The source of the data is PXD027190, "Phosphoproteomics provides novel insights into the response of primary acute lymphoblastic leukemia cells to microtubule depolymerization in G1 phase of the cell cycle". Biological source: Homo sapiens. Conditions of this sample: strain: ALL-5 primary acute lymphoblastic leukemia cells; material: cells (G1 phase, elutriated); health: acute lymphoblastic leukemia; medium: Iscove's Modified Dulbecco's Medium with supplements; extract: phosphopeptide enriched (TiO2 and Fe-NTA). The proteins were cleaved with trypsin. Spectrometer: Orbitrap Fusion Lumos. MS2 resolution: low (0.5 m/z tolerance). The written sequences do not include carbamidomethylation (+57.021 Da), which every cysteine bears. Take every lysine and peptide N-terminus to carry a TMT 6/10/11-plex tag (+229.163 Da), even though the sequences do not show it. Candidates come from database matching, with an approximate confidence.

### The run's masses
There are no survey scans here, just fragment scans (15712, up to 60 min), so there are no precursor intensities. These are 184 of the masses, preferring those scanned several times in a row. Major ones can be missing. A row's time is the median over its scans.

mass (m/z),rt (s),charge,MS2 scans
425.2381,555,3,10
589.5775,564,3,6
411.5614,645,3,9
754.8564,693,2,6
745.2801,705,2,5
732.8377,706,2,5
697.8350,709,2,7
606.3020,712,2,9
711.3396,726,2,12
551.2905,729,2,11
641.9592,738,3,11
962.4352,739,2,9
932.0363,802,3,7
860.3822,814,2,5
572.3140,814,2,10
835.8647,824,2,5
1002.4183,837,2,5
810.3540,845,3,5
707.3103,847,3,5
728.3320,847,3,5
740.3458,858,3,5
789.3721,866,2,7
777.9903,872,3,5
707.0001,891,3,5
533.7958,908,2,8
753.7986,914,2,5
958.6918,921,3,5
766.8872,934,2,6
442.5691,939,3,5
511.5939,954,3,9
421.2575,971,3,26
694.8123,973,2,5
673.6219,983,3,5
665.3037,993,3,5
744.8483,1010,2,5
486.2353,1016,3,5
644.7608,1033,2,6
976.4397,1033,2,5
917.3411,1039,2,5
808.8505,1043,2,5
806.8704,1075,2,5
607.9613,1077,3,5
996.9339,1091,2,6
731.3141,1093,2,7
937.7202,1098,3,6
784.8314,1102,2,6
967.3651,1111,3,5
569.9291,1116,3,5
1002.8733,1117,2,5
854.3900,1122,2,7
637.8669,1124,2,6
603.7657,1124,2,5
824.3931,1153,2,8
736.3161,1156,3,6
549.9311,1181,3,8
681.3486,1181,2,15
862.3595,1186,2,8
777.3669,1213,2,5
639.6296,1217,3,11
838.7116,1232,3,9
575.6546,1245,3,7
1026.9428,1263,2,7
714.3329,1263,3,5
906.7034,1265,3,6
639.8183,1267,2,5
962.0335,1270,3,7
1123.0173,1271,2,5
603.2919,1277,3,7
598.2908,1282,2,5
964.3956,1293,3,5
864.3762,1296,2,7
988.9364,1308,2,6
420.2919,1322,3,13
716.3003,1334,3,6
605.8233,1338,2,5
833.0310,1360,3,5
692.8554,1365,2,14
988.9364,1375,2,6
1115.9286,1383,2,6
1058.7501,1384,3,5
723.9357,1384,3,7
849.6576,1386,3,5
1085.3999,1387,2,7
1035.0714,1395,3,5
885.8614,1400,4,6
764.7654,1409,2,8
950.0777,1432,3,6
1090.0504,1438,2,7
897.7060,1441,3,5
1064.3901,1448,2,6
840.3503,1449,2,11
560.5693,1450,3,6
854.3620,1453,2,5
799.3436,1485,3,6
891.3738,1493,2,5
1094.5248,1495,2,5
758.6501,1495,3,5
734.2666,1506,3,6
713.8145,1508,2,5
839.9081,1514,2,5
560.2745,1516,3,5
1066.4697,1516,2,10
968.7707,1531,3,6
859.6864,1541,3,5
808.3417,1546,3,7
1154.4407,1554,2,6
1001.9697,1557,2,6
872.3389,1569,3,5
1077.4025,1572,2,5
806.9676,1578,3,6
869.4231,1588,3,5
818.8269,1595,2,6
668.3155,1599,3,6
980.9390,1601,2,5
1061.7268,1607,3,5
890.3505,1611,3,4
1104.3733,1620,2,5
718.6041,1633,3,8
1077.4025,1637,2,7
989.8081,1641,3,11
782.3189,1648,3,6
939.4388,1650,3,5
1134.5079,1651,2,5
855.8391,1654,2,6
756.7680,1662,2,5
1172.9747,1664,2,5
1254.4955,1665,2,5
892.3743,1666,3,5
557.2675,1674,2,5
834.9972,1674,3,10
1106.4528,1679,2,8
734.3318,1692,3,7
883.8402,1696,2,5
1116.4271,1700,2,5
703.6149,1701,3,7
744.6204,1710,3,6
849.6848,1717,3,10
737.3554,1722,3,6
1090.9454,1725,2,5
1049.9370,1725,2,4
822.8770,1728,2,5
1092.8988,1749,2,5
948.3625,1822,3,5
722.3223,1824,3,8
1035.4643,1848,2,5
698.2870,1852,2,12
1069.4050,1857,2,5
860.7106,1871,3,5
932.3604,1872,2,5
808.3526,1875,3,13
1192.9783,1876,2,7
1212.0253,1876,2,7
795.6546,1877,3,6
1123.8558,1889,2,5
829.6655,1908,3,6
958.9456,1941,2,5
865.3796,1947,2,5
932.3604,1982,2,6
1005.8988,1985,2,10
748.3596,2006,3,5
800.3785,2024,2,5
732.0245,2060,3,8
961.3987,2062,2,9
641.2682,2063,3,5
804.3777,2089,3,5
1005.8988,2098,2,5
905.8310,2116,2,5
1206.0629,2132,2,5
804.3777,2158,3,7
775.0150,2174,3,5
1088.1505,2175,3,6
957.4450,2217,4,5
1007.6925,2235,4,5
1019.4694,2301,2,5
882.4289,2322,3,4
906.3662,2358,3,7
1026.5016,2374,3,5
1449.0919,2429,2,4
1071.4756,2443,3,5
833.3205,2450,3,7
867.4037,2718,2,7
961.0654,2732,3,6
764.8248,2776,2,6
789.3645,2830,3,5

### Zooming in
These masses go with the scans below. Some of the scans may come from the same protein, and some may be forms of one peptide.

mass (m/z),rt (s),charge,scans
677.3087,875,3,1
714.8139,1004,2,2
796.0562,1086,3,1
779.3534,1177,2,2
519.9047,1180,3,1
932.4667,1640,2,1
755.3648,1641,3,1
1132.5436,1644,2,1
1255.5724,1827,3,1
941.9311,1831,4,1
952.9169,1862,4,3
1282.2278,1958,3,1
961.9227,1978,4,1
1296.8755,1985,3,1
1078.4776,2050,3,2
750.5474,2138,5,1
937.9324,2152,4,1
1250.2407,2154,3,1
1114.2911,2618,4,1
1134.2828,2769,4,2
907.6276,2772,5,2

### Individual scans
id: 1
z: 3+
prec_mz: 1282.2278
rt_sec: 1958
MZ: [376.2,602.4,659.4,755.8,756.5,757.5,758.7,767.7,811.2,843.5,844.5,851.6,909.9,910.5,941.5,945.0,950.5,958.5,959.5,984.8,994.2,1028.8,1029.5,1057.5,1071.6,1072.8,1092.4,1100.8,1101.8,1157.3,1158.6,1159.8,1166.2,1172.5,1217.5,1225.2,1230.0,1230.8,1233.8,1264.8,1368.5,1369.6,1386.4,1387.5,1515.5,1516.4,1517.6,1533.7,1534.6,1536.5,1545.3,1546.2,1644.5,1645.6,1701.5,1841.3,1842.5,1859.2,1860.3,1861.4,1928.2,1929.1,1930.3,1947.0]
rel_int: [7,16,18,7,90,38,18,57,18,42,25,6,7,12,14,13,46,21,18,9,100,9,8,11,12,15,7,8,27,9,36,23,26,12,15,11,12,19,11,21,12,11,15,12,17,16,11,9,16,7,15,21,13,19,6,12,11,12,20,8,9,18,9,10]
Best match: ALS(ph)EEM(ox)ADTLEEGSAS(ph)PTSPDYSLDSPGPEK (confidence 80%); ALS(ph)EEM(ox)ADTLEEGS(ph)ASPTSPDYSLDSPGPEK (confidence 10%); ALS(ph)EEM(ox)ADTLEEGSASPTS(ph)PDYSLDSPGPEK (confidence 5%)
These differ only in where the modification sits.
Protein: SAM and SH3 domain-containing protein 3 (SASH3, O75995)
Labelled peaks under the best match:
376.2,y1
602.4,y3
659.4,y4
756.5,y5
757.5,y5 isotope
767.7,y12^2+
811.2,y13^2+
843.5,y6
844.5,y6 isotope
851.6,b13^2+
909.9,y15^2+
941.5,y7-NH3
958.5,y7
1028.8,y17^2+
1057.5,b7
1071.6,y8
1072.8,y18^2+
1100.8,y19^2+
1158.6,y9
1159.8,y9 isotope
1172.5,b8
1230.0,y21^2+
1515.5,b11
1516.4,b11 isotope
1533.7,y12
1545.3,b26^2+
1701.5,b13

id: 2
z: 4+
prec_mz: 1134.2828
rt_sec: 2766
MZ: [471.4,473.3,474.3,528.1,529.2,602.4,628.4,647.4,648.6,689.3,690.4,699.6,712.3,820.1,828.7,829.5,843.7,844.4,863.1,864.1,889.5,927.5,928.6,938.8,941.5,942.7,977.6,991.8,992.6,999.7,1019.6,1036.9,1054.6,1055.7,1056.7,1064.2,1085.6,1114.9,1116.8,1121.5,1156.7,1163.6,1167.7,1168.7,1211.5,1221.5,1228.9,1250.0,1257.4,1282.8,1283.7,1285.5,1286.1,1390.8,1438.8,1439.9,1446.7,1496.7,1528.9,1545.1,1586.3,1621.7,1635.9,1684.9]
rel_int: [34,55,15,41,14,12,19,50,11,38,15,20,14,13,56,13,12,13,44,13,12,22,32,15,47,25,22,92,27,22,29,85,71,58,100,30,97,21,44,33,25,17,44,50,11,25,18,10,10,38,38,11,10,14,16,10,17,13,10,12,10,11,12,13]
Best match: LLTAAELLLDYDT(ph)GS(ph)EEAEEGAESSQEPVAHTVSEPK (confidence 60%); LLTAAELLLDY(ph)DTGS(ph)EEAEEGAESSQEPVAHTVSEPK (confidence 15%)
These differ only in where the modification sits.
Protein: SAM and SH3 domain-containing protein 3 (SASH3, O75995), if the peptide is right
Labelled peaks under the best match:
471.4,b7^2+
473.3,y2
474.3,y2 isotope
602.4,y3
628.4,b4
647.4,y10^2+
689.3,y4
690.4,y4 isotope
863.1,y14^2+
889.5,y6
927.5,y15^2+
941.5,b7
942.7,b7 isotope
1054.6,b8
1055.7,b8 isotope
1163.6,b19-H3PO4^2+
1167.7,b9
1211.5,y21-H2O^2+
1282.8,b10
1283.7,b10 isotope
1285.5,y22^2+
1438.8,y25-H3PO4^2+
1545.1,y26^2+
1621.7,b27^2+

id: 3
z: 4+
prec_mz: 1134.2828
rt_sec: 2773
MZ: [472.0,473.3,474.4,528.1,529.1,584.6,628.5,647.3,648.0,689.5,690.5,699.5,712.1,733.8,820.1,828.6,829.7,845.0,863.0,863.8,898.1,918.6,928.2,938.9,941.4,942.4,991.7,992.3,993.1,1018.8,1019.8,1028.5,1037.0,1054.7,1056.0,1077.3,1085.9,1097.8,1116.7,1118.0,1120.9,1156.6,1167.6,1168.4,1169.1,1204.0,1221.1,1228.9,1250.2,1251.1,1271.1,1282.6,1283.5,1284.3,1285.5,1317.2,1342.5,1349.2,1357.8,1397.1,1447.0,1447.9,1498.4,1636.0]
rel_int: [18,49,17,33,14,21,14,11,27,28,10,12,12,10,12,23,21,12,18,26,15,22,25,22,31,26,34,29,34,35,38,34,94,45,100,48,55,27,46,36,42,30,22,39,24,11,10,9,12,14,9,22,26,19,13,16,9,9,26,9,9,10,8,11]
Best match: LLTAAELLLDYDT(ph)GS(ph)EEAEEGAESSQEPVAHTVSEPK (confidence 50%); LLTAAELLLDY(ph)DTGS(ph)EEAEEGAESSQEPVAHTVSEPK (confidence 30%); LLTAAELLLDY(ph)DT(ph)GSEEAEEGAESSQEPVAHTVSEPK (confidence 5%)
These differ only in where the modification sits.
Protein: SAM and SH3 domain-containing protein 3 (SASH3, O75995)
Labelled peaks under the best match:
473.3,y2
474.4,y2 isotope
628.5,b4
689.5,y4
690.5,y4 isotope
699.5,b5
712.1,y11^2+
828.6,b6
863.0,y14^2+
941.4,b7
991.7,y17^2+
992.3,y25^3+
1054.7,b8
1056.0,y18^2+
1097.8,y8
1120.9,y19^2+
1156.6,y20^2+
1167.6,b9
1221.1,y21^2+
1282.6,b10
1397.1,y24^2+

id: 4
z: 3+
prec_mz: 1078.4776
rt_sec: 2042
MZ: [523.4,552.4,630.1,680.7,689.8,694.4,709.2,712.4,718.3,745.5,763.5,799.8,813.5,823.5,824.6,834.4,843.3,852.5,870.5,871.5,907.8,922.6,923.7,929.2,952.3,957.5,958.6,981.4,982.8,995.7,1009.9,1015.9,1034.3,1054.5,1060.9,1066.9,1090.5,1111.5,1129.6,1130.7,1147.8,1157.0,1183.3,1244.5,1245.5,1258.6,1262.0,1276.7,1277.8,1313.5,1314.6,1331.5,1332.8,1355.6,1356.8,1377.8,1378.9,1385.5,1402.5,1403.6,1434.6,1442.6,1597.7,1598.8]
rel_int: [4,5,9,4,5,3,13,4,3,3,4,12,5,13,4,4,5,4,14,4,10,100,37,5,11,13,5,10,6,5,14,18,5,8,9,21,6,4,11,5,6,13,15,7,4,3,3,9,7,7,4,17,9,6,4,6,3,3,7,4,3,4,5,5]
Best match: YSDVEVPASVTGYSFASDGDSGTCS(ph)PLR (confidence 98%)
Protein: Alpha-adducin (ADD1, P35611)
Labelled peaks:
552.4,y4
694.4,b4
712.4,y5
813.5,y6
823.5,b5
824.6,b5 isotope
852.5,y7-H2O
870.5,y7
871.5,y7 isotope
907.8,b15-H2O^2+
922.6,b6
923.7,b6 isotope
929.2,y17^2+
952.3,b16^2+
957.5,y8
958.6,y8 isotope
995.7,b17^2+
1054.5,y9-H2O
1090.5,b8
1111.5,y10-H2O
1129.6,y10
1130.7,y10 isotope
1244.5,y11
1245.5,y11 isotope
1276.7,b10
1277.8,b10 isotope
1313.5,y12-H2O
1331.5,y12
1332.8,b24-H2O^2+
1385.5,y13-NH3

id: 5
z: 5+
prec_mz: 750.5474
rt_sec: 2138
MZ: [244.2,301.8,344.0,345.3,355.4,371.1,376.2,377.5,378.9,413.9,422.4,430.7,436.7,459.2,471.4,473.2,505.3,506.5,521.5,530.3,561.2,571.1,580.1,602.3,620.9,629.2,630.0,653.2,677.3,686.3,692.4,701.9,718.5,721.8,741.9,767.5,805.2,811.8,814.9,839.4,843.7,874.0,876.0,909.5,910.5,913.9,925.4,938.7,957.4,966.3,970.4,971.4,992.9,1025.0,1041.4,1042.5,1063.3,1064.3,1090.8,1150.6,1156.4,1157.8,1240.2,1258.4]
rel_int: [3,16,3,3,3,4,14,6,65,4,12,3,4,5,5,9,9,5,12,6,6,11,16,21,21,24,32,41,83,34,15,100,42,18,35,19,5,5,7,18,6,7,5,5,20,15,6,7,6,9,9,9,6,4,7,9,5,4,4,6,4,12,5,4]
Best match: ALS(ph)EEMADTLEEGSASPTSPDYSLDSPGPEK (confidence 90%)
Protein: SAM and SH3 domain-containing protein 3 (SASH3, O75995)
Labelled peaks:
301.8,y3^2+
376.2,y1
378.9,y5^2+
422.4,y6^2+
505.3,y2
580.1,y9^2+
602.3,y3
629.2,b9^2+
692.4,b4-H2O
767.5,y12^2+
839.4,b5
913.9,b15-H2O^2+ or b15-NH3^2+
966.3,b16^2+
970.4,b6
1041.4,b7
1156.4,b8

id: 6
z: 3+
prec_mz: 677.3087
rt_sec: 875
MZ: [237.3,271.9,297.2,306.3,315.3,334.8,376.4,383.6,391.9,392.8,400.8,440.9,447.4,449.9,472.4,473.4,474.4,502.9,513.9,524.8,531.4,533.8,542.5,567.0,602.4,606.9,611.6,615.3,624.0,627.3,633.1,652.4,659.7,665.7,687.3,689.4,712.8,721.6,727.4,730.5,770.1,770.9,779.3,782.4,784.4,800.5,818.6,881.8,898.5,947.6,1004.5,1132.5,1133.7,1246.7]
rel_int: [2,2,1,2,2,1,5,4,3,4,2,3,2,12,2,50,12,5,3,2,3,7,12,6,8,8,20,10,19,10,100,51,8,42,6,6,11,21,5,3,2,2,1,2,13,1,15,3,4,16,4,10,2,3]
Best match: GDEASEEGQNGSS(ph)PK (confidence 90%); GDEASEEGQNGS(ph)SPK (confidence 10%)
These differ only in where the modification sits.
Protein: Alpha-adducin (ADD1, P35611)
Labelled peaks under the best match:
271.9,y3-H3PO4^2+
315.3,y4-H3PO4^2+
376.4,y1
392.8,y5^2+
400.8,y6-H3PO4^2+
449.9,y6^2+
473.4,y2
502.9,b8^2+
513.9,y7^2+
531.4,b3
542.5,y8^2+ or y3-H3PO4
567.0,b9^2+
602.4,b4
606.9,y9^2+
624.0,b10^2+
652.4,b11^2+
665.7,y11-H3PO4^2+
689.4,b5
727.4,y4
730.5,b13-H3PO4^2+
784.4,y5
818.6,b6
898.5,y6
947.6,b7
1004.5,b8
1132.5,b9
1246.7,b10

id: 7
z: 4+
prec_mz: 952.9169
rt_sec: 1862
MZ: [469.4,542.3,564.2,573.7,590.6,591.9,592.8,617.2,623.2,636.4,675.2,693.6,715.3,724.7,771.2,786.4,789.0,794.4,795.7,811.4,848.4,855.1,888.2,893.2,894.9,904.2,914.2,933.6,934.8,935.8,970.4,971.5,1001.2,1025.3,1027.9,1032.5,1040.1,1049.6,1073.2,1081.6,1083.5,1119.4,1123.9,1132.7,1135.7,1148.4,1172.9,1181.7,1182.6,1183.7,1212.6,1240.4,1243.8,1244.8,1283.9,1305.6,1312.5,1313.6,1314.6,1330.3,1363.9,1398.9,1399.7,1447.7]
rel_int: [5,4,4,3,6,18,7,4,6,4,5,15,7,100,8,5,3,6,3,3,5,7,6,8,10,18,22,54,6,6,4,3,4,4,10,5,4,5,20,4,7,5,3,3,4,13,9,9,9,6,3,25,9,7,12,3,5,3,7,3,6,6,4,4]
Best match: QASTGS(ph)ELCSPSPGSGSFGEEPPAPQYTGPFCGR (confidence 50%); QAS(ph)TGSELCSPSPGSGSFGEEPPAPQYTGPFCGR (confidence 25%); QAST(ph)GSELCSPSPGSGSFGEEPPAPQYTGPFCGR (confidence 10%)
These differ only in where the modification sits.
Protein: SAM and SH3 domain-containing protein 3 (SASH3, O75995)
Labelled peaks under the best match:
591.9,y10^2+
636.4,y5
693.6,y6
724.7,y13^2+
794.4,y7
970.4,b7
1027.9,y19^2+
1083.5,b8
1132.7,b21-H3PO4^2+
1148.4,y22^2+
1172.9,b21-H2O^2+
1182.6,y10
1183.7,y10 isotope
1240.4,y24^2+
1243.8,b9
1244.8,b9 isotope
1283.9,y25^2+
1363.9,y26^2+
1447.7,y13

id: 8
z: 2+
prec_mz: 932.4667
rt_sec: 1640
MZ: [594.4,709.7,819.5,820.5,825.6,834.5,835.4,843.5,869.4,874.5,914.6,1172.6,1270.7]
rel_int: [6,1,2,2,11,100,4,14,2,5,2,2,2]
Best match: SS(ph)S(ph)FKDFAK (confidence 30%); S(ph)SS(ph)FKDFAK (confidence 30%); S(ph)S(ph)SFKDFAK (confidence 30%)
These differ only in where the modification sits.
Protein: SAM and SH3 domain-containing protein 3 (SASH3, O75995)
Labelled peaks under the best match:
594.4,y3
1172.6,b6-H3PO4
1270.7,b6

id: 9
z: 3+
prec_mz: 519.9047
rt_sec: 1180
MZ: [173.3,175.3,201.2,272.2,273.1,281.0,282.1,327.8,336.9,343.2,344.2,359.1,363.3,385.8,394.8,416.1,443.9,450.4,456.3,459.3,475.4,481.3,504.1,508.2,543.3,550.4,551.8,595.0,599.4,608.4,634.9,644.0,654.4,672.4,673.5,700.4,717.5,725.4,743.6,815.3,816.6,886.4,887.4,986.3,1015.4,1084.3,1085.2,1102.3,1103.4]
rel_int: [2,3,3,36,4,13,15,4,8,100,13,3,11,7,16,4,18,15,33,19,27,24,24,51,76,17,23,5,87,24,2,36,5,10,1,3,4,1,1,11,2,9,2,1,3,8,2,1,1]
Best match: SS(ph)SEDAESLAPR (confidence 35%); S(ph)SSEDAESLAPR (confidence 30%); SSS(ph)EDAESLAPR (confidence 30%)
These differ only in where the modification sits.
Protein: La-related protein 7 (LARP7, Q4G0J3)
Labelled peaks under the best match:
175.3,y1
272.2,y2
327.8,y6-H2O^2+
336.9,y6^2+
343.2,y3
363.3,y7-H2O^2+
394.8,b6-H3PO4^2+
443.9,b6^2+
456.3,y4
459.3,b7-H3PO4^2+
508.2,b7^2+
543.3,y5 or a3
551.8,b8^2+
595.0,b10-H3PO4^2+
599.4,b9-H2O^2+
608.4,b9^2+
634.9,b10-H2O^2+
644.0,b10^2+
654.4,y6-H2O
672.4,y6
673.5,y6 isotope
700.4,b4
717.5,b5-H3PO4
815.3,b5
886.4,b6
887.4,b6 isotope
1015.4,b7

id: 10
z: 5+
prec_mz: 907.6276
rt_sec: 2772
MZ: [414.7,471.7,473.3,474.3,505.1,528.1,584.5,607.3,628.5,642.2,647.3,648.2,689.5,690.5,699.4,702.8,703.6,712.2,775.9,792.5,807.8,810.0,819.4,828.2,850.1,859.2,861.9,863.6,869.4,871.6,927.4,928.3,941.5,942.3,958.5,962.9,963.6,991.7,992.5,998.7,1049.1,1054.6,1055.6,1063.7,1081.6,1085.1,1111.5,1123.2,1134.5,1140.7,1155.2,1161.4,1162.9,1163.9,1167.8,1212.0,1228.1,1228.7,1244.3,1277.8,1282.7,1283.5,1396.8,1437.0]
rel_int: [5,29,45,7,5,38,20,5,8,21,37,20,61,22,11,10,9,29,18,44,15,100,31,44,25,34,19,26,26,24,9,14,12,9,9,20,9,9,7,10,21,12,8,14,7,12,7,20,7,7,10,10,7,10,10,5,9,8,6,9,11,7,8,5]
Best match: LLTAAELLLDYDT(ph)GS(ph)EEAEEGAESSQEPVAHTVSEPK (confidence 30%); LLTAAELLLDY(ph)DTGS(ph)EEAEEGAESSQEPVAHTVSEPK (confidence 20%); LLTAAELLLDYDTGS(ph)EEAEEGAES(ph)SQEPVAHTVSEPK (confidence 15%); LLTAAELLLDY(ph)DT(ph)GSEEAEEGAESSQEPVAHTVSEPK (confidence 10%)
These differ only in where the modification sits.
Protein: SAM and SH3 domain-containing protein 3 (SASH3, O75995), if the peptide is right
Labelled peaks under the best match:
473.3,y2
474.3,y2 isotope
528.1,b8^2+
584.5,b9^2+ or y3-H2O
628.5,b4
647.3,y10^2+
689.5,y4
690.5,y4 isotope
699.4,b5
712.2,y11^2+
819.4,y13^2+
871.6,b13^2+ or y6-H2O
941.5,b7
942.3,b7 isotope
991.7,y17^2+
1054.6,b8
1055.6,b8 isotope
1085.1,y27^3+
1111.5,y19-H2O^2+
1123.2,y28^3+
1163.9,b19-H3PO4^2+
1167.8,b9
1228.1,b20-H3PO4^2+
1282.7,b10

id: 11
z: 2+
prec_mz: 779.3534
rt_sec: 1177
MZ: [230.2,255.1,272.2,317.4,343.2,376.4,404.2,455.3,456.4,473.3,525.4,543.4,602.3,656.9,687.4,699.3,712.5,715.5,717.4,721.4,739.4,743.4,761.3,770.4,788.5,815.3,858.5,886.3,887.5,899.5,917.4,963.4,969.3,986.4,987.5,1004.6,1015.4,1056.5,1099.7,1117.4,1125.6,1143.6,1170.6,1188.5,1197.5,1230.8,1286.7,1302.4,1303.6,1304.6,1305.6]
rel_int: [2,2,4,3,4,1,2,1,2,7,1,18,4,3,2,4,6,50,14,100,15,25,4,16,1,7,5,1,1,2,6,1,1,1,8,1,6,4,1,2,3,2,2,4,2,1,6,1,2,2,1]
Best match: SSS(ph)EDAESLAPR (confidence 95%)
Protein: La-related protein 7 (LARP7, Q4G0J3)
Labelled peaks:
255.1,y2-NH3
272.2,y2
317.4,b1
343.2,y3
473.3,b3-H3PO4
543.4,y5
602.3,b4-H3PO4
717.4,b5-H3PO4
743.4,y7
770.4,precursor-H2O^2+
788.5,b6-H3PO4
815.3,b5
858.5,y8
917.4,b7-H3PO4
987.5,y9
1004.6,b8-H3PO4
1015.4,b7
1056.5,y10-H3PO4
1143.6,y11-H3PO4
1188.5,b10-H3PO4
1197.5,b9-H2O
1286.7,b10

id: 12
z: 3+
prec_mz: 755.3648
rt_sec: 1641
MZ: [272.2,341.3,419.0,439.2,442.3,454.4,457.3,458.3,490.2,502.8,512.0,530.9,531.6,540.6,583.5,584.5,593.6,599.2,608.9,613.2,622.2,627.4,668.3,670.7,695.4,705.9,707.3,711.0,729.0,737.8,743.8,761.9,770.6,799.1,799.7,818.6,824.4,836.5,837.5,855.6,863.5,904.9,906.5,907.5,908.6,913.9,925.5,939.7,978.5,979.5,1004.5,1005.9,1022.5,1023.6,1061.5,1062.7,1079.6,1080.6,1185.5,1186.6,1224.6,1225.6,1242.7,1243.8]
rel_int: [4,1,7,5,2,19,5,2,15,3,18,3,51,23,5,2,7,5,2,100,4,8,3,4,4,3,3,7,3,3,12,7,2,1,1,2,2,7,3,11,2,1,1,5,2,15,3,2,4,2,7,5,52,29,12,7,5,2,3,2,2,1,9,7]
Best match: GSEGYLAATYPTVGQTS(ph)PR (confidence 98%)
Protein: Neurofibromin (NF1, P21359)
Labelled peaks:
272.2,y2
341.3,y3-H3PO4
439.2,y3
442.3,y4-H3PO4
454.4,b7^2+ or y8-H2O^2+
502.8,y9-H2O^2+
512.0,y9^2+
531.6,b9-H2O^2+
540.6,b9^2+
613.2,b10-H2O^2+
627.4,y6-H3PO4
668.3,y5
695.4,a5
707.3,y6-H2O
770.6,b13^2+
824.4,y7
836.5,b6
837.5,b6 isotope
907.5,b7
908.6,b7 isotope
913.9,b16^2+
925.5,y8
978.5,b8
979.5,b8 isotope
1004.5,y9-H2O
1022.5,y9
1023.6,y9 isotope
1061.5,b9-H2O
1079.6,b9
1080.6,b9 isotope
1185.5,y10
1186.6,y10 isotope
1242.7,b10
1243.8,b10 isotope

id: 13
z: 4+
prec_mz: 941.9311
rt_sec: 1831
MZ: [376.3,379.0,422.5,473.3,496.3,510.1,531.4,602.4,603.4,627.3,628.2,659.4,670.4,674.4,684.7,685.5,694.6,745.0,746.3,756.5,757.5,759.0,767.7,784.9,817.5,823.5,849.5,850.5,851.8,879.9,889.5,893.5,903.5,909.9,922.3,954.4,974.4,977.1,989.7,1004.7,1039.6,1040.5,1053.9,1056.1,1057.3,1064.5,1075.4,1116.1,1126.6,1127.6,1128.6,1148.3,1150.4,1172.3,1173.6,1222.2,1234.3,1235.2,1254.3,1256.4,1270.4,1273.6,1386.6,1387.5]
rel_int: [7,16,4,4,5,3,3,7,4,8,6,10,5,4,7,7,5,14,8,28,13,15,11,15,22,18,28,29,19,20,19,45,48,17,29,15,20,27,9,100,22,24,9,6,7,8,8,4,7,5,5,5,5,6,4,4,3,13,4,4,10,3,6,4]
Relative to scan 5, this peptide measures about 15.99 Da heavier. Shared peaks include that scan's y1, y3, y5^2+ and y12^2+. Moved by the same mass: that scan's b7 to 1057.3, b8 to 1172.3.
Best match: ALS(ph)EEM(ox)ADTLEEGSASPTSPDYSLDSPGPEK (confidence 55%); ALSEEM(ox)ADTLEEGSAS(ph)PTSPDYSLDSPGPEK (confidence 15%); ALSEEM(ox)ADT(ph)LEEGSASPTSPDYSLDSPGPEK (confidence 10%)
These differ only in where the modification sits.
Protein: SAM and SH3 domain-containing protein 3 (SASH3, O75995), if the peptide is right
Labelled peaks under the best match:
376.3,y1
379.0,y5^2+
602.4,y3
659.4,y4
756.5,y5
757.5,y5 isotope
767.7,y12^2+
909.9,y15^2+
1039.6,b7-H2O
1057.3,b7
1116.1,b20-H3PO4^2+
1172.3,b8
1173.6,b21-H3PO4^2+
1273.6,b9
1386.6,b10
1387.5,b10 isotope

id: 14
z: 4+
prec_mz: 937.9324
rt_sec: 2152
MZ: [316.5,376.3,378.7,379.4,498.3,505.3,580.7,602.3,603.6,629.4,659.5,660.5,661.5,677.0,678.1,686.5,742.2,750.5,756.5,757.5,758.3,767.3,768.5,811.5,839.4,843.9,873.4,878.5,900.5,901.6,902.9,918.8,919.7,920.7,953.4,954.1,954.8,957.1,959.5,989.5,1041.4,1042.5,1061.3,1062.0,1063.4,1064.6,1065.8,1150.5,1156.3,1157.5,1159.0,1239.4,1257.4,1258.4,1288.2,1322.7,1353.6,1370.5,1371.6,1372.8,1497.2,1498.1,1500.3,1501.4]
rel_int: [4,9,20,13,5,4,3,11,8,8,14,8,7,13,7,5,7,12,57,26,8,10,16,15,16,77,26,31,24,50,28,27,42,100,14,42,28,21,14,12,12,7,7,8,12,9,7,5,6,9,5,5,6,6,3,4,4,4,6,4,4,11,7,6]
Same neutral mass as scan 5, at another charge and at about the same time. The peaks in common include scan 5's b5, b7, b8, y1, y2, y3, y5^2+ and y12^2+.
Best match: ALS(ph)EEMADTLEEGSASPTSPDYSLDSPGPEK (confidence 98%)
Protein: SAM and SH3 domain-containing protein 3 (SASH3, O75995)
Labelled peaks:
376.3,y1
378.7,y5^2+
505.3,y2
602.3,y3
659.5,y4
660.5,y4 isotope
750.5,b11^2+
756.5,y5
757.5,y5 isotope
767.3,y12^2+
839.4,b5
873.4,b15-H3PO4^2+
953.4,y16^2+ or b6-NH3
957.1,b16-H2O^2+
1041.4,b7
1042.5,b7 isotope
1061.3,y19^2+
1156.3,b8
1157.5,b20^2+
1239.4,b9-H2O
1257.4,b9
1370.5,b10

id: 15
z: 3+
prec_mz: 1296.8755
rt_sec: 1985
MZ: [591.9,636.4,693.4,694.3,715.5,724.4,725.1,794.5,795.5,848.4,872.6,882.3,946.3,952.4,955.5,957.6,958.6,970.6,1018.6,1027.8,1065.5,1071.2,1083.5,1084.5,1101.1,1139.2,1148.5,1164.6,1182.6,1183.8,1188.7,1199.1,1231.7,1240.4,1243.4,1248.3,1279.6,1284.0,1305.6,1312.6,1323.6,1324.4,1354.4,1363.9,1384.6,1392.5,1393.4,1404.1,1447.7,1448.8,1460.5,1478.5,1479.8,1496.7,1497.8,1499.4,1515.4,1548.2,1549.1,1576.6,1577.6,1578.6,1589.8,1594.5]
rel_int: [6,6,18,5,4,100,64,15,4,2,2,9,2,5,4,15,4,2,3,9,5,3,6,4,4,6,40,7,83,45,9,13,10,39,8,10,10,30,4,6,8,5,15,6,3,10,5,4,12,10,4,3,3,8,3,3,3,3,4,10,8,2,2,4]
Best match: QAS(ph)TGSELCS(ph)PSPGSGSFGEEPPAPQYTGPFCGR (confidence 25%); QAS(ph)TGS(ph)ELCSPSPGSGSFGEEPPAPQYTGPFCGR (confidence 15%); QASTGS(ph)ELCS(ph)PSPGSGSFGEEPPAPQYTGPFCGR (confidence 10%); QAST(ph)GSELCS(ph)PSPGSGSFGEEPPAPQYTGPFCGR (confidence 10%)
These differ only in where the modification sits.
Protein: SAM and SH3 domain-containing protein 3 (SASH3, O75995), if the peptide is right
Labelled peaks under the best match:
591.9,y10^2+
636.4,y5
693.4,y6
694.3,y6 isotope
724.4,y13^2+
794.5,y7
795.5,y7 isotope
882.3,y16^2+
952.4,b7-H2O
955.5,y17^2+
957.6,y8
958.6,y8 isotope
970.6,b7
1027.8,y19^2+
1065.5,b8-H2O
1071.2,y20^2+
1148.5,y22^2+
1164.6,y10-H2O
1182.6,y10
1183.8,y10 isotope
1240.4,y24^2+
1243.4,b9
1312.6,b10-H3PO4
1323.6,y25^2+
1354.4,b24^2+
1392.5,b10-H2O
1393.4,b10-H2O isotope
1447.7,y13
1448.8,y13 isotope
1496.7,b12-H3PO4
1497.8,b12-H3PO4 isotope
1499.4,b27-H3PO4^2+
1576.6,y14 or b12-H2O
1594.5,b12

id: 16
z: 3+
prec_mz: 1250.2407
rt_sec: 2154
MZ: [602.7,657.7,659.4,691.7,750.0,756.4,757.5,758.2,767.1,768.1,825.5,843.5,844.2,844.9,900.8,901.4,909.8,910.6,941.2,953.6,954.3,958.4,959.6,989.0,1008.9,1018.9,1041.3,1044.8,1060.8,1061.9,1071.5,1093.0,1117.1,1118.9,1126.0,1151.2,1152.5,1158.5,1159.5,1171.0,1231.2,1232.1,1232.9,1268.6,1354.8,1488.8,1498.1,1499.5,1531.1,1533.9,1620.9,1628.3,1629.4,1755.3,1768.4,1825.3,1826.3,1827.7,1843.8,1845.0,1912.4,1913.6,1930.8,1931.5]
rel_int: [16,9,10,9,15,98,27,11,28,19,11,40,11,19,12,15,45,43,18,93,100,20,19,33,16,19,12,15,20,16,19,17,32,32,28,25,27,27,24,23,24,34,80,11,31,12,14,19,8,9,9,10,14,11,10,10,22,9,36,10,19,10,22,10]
The same neutral mass as scan 14, in a different charge state and at about the same time. Shared peaks include that scan's b7, y4 and y5.
Best match: ALS(ph)EEMADTLEEGSASPTSPDYSLDSPGPEK (confidence 95%)
Protein: SAM and SH3 domain-containing protein 3 (SASH3, O75995)
Labelled peaks:
659.4,y4
756.4,y5
757.5,y5 isotope
843.5,y6
909.8,y15^2+
953.6,y16^2+
958.4,y7
989.0,y17^2+
1041.3,b7
1071.5,y8
1158.5,y9
1354.8,y24^2+
1533.9,y12
1620.9,y13
1843.8,b15
1845.0,b15 isotope
1930.8,b16

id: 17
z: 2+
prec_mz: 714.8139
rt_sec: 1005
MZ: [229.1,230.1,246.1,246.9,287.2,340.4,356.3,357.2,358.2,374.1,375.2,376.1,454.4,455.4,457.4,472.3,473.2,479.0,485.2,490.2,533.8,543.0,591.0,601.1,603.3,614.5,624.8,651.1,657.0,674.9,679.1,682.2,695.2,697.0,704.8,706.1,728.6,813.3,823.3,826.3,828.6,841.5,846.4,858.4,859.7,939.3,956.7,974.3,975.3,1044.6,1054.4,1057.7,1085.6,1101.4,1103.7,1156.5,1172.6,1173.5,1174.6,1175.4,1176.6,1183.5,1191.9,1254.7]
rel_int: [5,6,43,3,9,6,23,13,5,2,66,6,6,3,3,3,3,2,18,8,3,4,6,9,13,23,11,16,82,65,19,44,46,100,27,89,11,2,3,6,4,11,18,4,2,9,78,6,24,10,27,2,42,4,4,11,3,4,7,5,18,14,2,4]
Best match: GS(ph)EENLDEAR (confidence 99%)
Protein: Alpha-adducin (ADD1, P35611)
Labelled peaks:
229.1,y2-NH3
246.1,y2
287.2,b1
356.3,b2-H3PO4
375.2,y3
376.1,y3 isotope
472.3,y4-H2O
485.2,b3-H3PO4
490.2,y4
603.3,y5
706.1,precursor-H2O^2+
826.3,b5
841.5,b6-H3PO4
846.4,y7
939.3,b6
1044.6,y9-H3PO4
1054.4,b7
1085.6,b8-H3PO4
1156.5,b9-H3PO4
1183.5,b8

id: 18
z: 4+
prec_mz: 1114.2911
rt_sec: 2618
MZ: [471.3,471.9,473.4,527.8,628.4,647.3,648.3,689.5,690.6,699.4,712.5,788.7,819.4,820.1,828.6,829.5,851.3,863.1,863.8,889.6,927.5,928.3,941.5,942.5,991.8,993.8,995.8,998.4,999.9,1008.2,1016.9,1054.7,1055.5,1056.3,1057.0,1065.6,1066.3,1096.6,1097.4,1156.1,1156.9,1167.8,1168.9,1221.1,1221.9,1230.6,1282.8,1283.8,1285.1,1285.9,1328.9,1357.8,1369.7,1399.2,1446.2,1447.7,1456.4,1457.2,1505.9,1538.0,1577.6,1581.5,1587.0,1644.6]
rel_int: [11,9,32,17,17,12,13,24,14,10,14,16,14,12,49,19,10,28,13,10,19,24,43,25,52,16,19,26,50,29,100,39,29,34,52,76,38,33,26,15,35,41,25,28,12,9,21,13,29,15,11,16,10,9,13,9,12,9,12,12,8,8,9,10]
Best match: LLTAAELLLDYDTGS(ph)EEAEEGAESSQEPVAHTVSEPK (confidence 60%); LLTAAELLLDYDT(ph)GSEEAEEGAESSQEPVAHTVSEPK (confidence 30%); LLTAAELLLDY(ph)DTGSEEAEEGAESSQEPVAHTVSEPK (confidence 10%)
These differ only in where the modification sits.
Protein: SAM and SH3 domain-containing protein 3 (SASH3, O75995)
Labelled peaks under the best match:
473.4,y2
628.4,b4
689.5,y4
690.6,y4 isotope
699.4,b5
788.7,y5
828.6,b6
829.5,b6 isotope
863.1,y14^2+
889.6,y6
927.5,y15^2+
941.5,b7
942.5,b7 isotope
991.8,y17^2+
1054.7,b8
1055.5,b8 isotope
1056.3,y18^2+
1096.6,y28^3+
1156.1,y20^2+
1167.8,b9
1168.9,b9 isotope
1221.1,y21^2+
1282.8,b10
1283.8,b10 isotope
1285.1,y22^2+
1447.7,y25^2+
1456.4,y26-H3PO4^2+
1538.0,y27-H3PO4^2+
1581.5,b27^2+
1587.0,y27^2+
1644.6,y28^2+

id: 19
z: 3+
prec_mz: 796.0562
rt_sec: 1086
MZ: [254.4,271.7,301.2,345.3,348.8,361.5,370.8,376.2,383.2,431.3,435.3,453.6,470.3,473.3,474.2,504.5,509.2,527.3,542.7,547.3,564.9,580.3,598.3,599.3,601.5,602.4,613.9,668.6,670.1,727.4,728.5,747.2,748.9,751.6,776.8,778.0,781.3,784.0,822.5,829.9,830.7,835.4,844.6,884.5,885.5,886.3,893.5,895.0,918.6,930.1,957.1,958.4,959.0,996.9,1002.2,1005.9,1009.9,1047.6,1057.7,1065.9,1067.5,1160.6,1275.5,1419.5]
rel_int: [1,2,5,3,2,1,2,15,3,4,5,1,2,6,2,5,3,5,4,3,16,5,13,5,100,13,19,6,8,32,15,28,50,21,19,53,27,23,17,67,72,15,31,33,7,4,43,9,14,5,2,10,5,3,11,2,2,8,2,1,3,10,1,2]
Best match: SRPTS(ph)EGSDIESTEPQK (confidence 65%); SRPT(ph)SEGSDIESTEPQK (confidence 20%); S(ph)RPTSEGSDIESTEPQK (confidence 10%)
These differ only in where the modification sits.
Protein: La-related protein 7 (LARP7, Q4G0J3)
Labelled peaks under the best match:
301.2,y3^2+
370.8,b5-H3PO4^2+
376.2,y1
435.3,b6-H3PO4^2+
473.3,b2
474.2,b2 isotope
504.5,y2
547.3,b8-H2O^2+
564.9,b9-H3PO4^2+
601.5,y3
602.4,y3 isotope
613.9,b9^2+
844.6,b14-H3PO4^2+
884.5,b14-H2O^2+
893.5,b14^2+
918.6,y6
957.1,b16-H3PO4^2+
1047.6,y7
1160.6,y8

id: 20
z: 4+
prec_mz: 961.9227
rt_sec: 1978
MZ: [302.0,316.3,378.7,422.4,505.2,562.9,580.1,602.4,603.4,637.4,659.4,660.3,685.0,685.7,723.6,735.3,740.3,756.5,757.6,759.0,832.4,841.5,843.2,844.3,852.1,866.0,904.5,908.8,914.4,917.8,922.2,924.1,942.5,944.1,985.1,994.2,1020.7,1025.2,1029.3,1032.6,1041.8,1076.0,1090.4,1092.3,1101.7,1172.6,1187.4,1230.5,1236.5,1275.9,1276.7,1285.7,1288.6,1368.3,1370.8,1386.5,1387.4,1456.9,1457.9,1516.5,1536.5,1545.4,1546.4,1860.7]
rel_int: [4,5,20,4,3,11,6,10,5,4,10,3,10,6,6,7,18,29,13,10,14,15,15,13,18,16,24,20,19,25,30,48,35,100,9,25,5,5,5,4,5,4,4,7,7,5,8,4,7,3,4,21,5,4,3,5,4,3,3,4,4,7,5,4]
Best match: ALSEEM(ox)ADTLEEGSAS(ph)PTS(ph)PDYSLDSPGPEK (confidence 15%); ALS(ph)EEM(ox)ADTLEEGSASPTS(ph)PDYSLDSPGPEK (confidence 15%); ALS(ph)EEM(ox)ADTLEEGSAS(ph)PTSPDYSLDSPGPEK (confidence 10%); ALSEEM(ox)ADT(ph)LEEGSASPTS(ph)PDYSLDSPGPEK (confidence 5%)
These differ only in where the modification sits.
Protein: SAM and SH3 domain-containing protein 3 (SASH3, O75995), if the peptide is right
Labelled peaks under the best match:
378.7,y5^2+
422.4,y6^2+
602.4,y3
603.4,y3 isotope
659.4,y4
660.3,y4 isotope
756.5,y5
757.6,y5 isotope
1092.3,y19-H3PO4^2+
1288.6,b10-H2O
1545.4,b26^2+

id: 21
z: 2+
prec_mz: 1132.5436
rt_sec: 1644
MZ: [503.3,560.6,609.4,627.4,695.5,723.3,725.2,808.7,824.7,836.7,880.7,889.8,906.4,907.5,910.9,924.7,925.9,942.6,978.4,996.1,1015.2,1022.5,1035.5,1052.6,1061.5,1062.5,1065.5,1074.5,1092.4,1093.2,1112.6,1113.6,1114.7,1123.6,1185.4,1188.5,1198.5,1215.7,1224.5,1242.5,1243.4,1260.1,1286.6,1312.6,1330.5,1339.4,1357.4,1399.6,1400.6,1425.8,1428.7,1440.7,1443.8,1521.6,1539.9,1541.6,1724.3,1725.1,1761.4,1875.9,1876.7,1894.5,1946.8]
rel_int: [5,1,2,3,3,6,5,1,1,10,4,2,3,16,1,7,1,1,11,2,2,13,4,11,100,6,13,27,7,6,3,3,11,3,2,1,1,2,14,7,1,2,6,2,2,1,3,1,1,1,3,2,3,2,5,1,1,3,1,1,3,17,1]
Same neutral mass as scan 12, at another charge and at about the same time. Shared peaks include scan 12's b7, b8, b10 and y9.
Best match: GSEGYLAATYPTVGQTS(ph)PR (confidence 90%); GSEGYLAATYPTVGQT(ph)SPR (confidence 5%)
These differ only in where the modification sits.
Protein: Neurofibromin (NF1, P21359)
Labelled peaks under the best match:
503.3,b3
627.4,y6-H3PO4
723.3,b5
725.2,y6
907.5,b7
924.7,y9-H3PO4
978.4,b8
1022.5,y9
1061.5,b9-H2O
1062.5,b9-H2O isotope
1123.6,precursor-H2O^2+
1188.5,y11-H3PO4
1224.5,b10-H2O
1242.5,b10
1243.4,b10 isotope
1286.6,y11
1428.7,y13
1440.7,b12
1443.8,y14-H3PO4
1539.9,b13

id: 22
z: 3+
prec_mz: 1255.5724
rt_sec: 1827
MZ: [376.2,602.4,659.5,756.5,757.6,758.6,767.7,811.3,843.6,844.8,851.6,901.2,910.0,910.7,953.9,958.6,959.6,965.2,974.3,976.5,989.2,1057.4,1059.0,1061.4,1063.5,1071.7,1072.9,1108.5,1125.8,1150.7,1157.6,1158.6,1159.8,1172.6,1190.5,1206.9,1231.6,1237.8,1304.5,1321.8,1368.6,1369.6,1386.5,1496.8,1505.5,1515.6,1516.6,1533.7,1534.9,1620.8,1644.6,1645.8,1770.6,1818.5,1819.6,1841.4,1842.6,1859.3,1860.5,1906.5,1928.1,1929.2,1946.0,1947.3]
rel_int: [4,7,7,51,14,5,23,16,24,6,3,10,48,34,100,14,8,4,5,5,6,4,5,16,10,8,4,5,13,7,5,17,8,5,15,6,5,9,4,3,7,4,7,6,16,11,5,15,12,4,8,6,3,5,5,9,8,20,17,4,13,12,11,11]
Relative to scan 5, this peptide measures about 15.99 Da heavier. Shared peaks include scan 5's y1, y3 and y12^2+. Shifted by that mass: scan 5's b7 to 1057.4, b8 to 1172.6.
Best match: ALS(ph)EEM(ox)ADTLEEGSASPTSPDYSLDSPGPEK (confidence 98%)
Protein: SAM and SH3 domain-containing protein 3 (SASH3, O75995)
Labelled peaks:
376.2,y1
602.4,y3
659.5,y4
756.5,y5
757.6,y5 isotope
767.7,y12^2+
811.3,y13^2+ or a5
843.6,y6
844.8,y6 isotope
901.2,y15-H2O^2+
910.0,y15^2+
953.9,y16^2+
958.6,y7
965.2,b16-H2O^2+
989.2,y17^2+
1057.4,b7
1061.4,y19^2+
1071.7,y8
1072.9,b18^2+
1125.8,y20^2+
1158.6,y9
1159.8,y9 isotope
1172.6,b8
1190.5,y21^2+
1237.8,y22-H2O^2+
1321.8,y10
1368.6,b10-H2O
1369.6,b10-H2O isotope
1386.5,b10
1505.5,b26^2+
1515.6,b11
1516.6,b11 isotope
1533.7,y12
1534.9,y12 isotope
1620.8,y13
1644.6,b12
1770.6,b14-H2O
1946.0,b17-H3PO4

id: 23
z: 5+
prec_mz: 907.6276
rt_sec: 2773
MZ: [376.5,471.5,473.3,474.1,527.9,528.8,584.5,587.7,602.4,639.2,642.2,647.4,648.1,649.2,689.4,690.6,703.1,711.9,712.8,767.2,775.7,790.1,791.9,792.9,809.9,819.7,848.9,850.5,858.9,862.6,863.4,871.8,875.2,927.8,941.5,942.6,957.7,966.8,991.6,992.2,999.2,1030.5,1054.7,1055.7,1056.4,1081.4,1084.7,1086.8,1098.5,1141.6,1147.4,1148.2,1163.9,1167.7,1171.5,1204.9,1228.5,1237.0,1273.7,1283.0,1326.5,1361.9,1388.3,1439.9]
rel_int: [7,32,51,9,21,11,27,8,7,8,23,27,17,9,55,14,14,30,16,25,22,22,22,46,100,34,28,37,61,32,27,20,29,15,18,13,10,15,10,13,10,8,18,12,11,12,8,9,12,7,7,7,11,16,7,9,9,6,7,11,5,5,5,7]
Best match: LLTAAELLLDYDT(ph)GS(ph)EEAEEGAESSQEPVAHTVSEPK (confidence 35%); LLTAAELLLDY(ph)DTGS(ph)EEAEEGAESSQEPVAHTVSEPK (confidence 15%); LLTAAELLLDYDTGS(ph)EEAEEGAES(ph)SQEPVAHTVSEPK (confidence 15%); LLTAAELLLDYDTGS(ph)EEAEEGAESS(ph)QEPVAHTVSEPK (confidence 10%)
These differ only in where the modification sits.
Protein: SAM and SH3 domain-containing protein 3 (SASH3, O75995), if the peptide is right
Labelled peaks under the best match:
376.5,y1
471.5,b7^2+
473.3,y2
474.1,y2 isotope
584.5,b9^2+ or y3-H2O
602.4,y3
647.4,y10^2+
689.4,y4
690.6,y4 isotope
711.9,y11^2+
819.7,y13^2+
927.8,y15^2+
941.5,b7
942.6,b7 isotope
991.6,y17^2+
1030.5,y26^3+
1054.7,b8
1055.7,b8 isotope
1056.4,y18^2+
1148.2,b18^2+
1163.9,b19-H3PO4^2+
1167.7,b9
1228.5,b20-H3PO4^2+
1388.3,y24-H2O^2+

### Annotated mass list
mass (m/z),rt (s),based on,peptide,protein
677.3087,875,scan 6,GDEASEEGQNGSS(ph)PK (site uncertain),ADD1
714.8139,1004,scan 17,GS(ph)EENLDEAR,ADD1
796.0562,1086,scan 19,SRPTS(ph)EGSDIESTEPQK (site uncertain),LARP7
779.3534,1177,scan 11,SSS(ph)EDAESLAPR,LARP7
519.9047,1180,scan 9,SS(ph)SEDAESLAPR (site uncertain),LARP7
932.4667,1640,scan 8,SS(ph)S(ph)FKDFAK (site uncertain),SASH3
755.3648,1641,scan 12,GSEGYLAATYPTVGQTS(ph)PR,NF1
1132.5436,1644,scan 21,GSEGYLAATYPTVGQTS(ph)PR (site uncertain),NF1
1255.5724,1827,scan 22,ALS(ph)EEM(ox)ADTLEEGSASPTSPDYSLDSPGPEK,SASH3
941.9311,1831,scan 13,ALS(ph)EEM(ox)ADTLEEGSASPTSPDYSLDSPGPEK (uncertain),"SASH3, if the peptide is right"
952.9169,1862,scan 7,QASTGS(ph)ELCSPSPGSGSFGEEPPAPQYTGPFCGR (site uncertain),SASH3
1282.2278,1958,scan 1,ALS(ph)EEM(ox)ADTLEEGSAS(ph)PTSPDYSLDSPGPEK (site uncertain),SASH3
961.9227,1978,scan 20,ALSEEM(ox)ADTLEEGSAS(ph)PTS(ph)PDYSLDSPGPEK (only a guess),"SASH3, if the peptide is right"
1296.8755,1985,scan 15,QAS(ph)TGSELCS(ph)PSPGSGSFGEEPPAPQYTGPFCGR (only a guess),"SASH3, if the peptide is right"
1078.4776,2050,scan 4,YSDVEVPASVTGYSFASDGDSGTCS(ph)PLR,ADD1
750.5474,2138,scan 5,ALS(ph)EEMADTLEEGSASPTSPDYSLDSPGPEK,SASH3
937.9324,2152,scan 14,ALS(ph)EEMADTLEEGSASPTSPDYSLDSPGPEK,SASH3
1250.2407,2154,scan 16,ALS(ph)EEMADTLEEGSASPTSPDYSLDSPGPEK,SASH3
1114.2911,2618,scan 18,LLTAAELLLDYDTGS(ph)EEAEEGAESSQEPVAHTVSEPK (site uncertain),SASH3
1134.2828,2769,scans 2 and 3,LLTAAELLLDYDT(ph)GS(ph)EEAEEGAESSQEPVAHTVSEPK (uncertain),"SASH3, if the peptide is right"
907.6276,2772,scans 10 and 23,LLTAAELLLDYDT(ph)GS(ph)EEAEEGAESSQEPVAHTVSEPK (only a guess),"SASH3, if the peptide is right"

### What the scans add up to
- Scans 1, 3, 5, 7, 8, 14, 16, 18 and 22: 4 peptides of SAM and SH3 domain-containing protein 3 (SASH3, O75995). These scans cover residues 25-33, 95-125, 144-177 and 306-342 of its 380 residues. Scans 2, 10, 13, 15, 20 and 23 may belong here too.
- Scans 4, 6 and 17: 3 peptides of Alpha-adducin (ADD1, P35611). These scans cover residues 407-434, 453-467 and 585-594 of its 737 residues.
- Scans 9, 11 and 19: 2 peptides of La-related protein 7 (LARP7, Q4G0J3). These scans cover residues 254-270 and 298-309 of its 582 residues.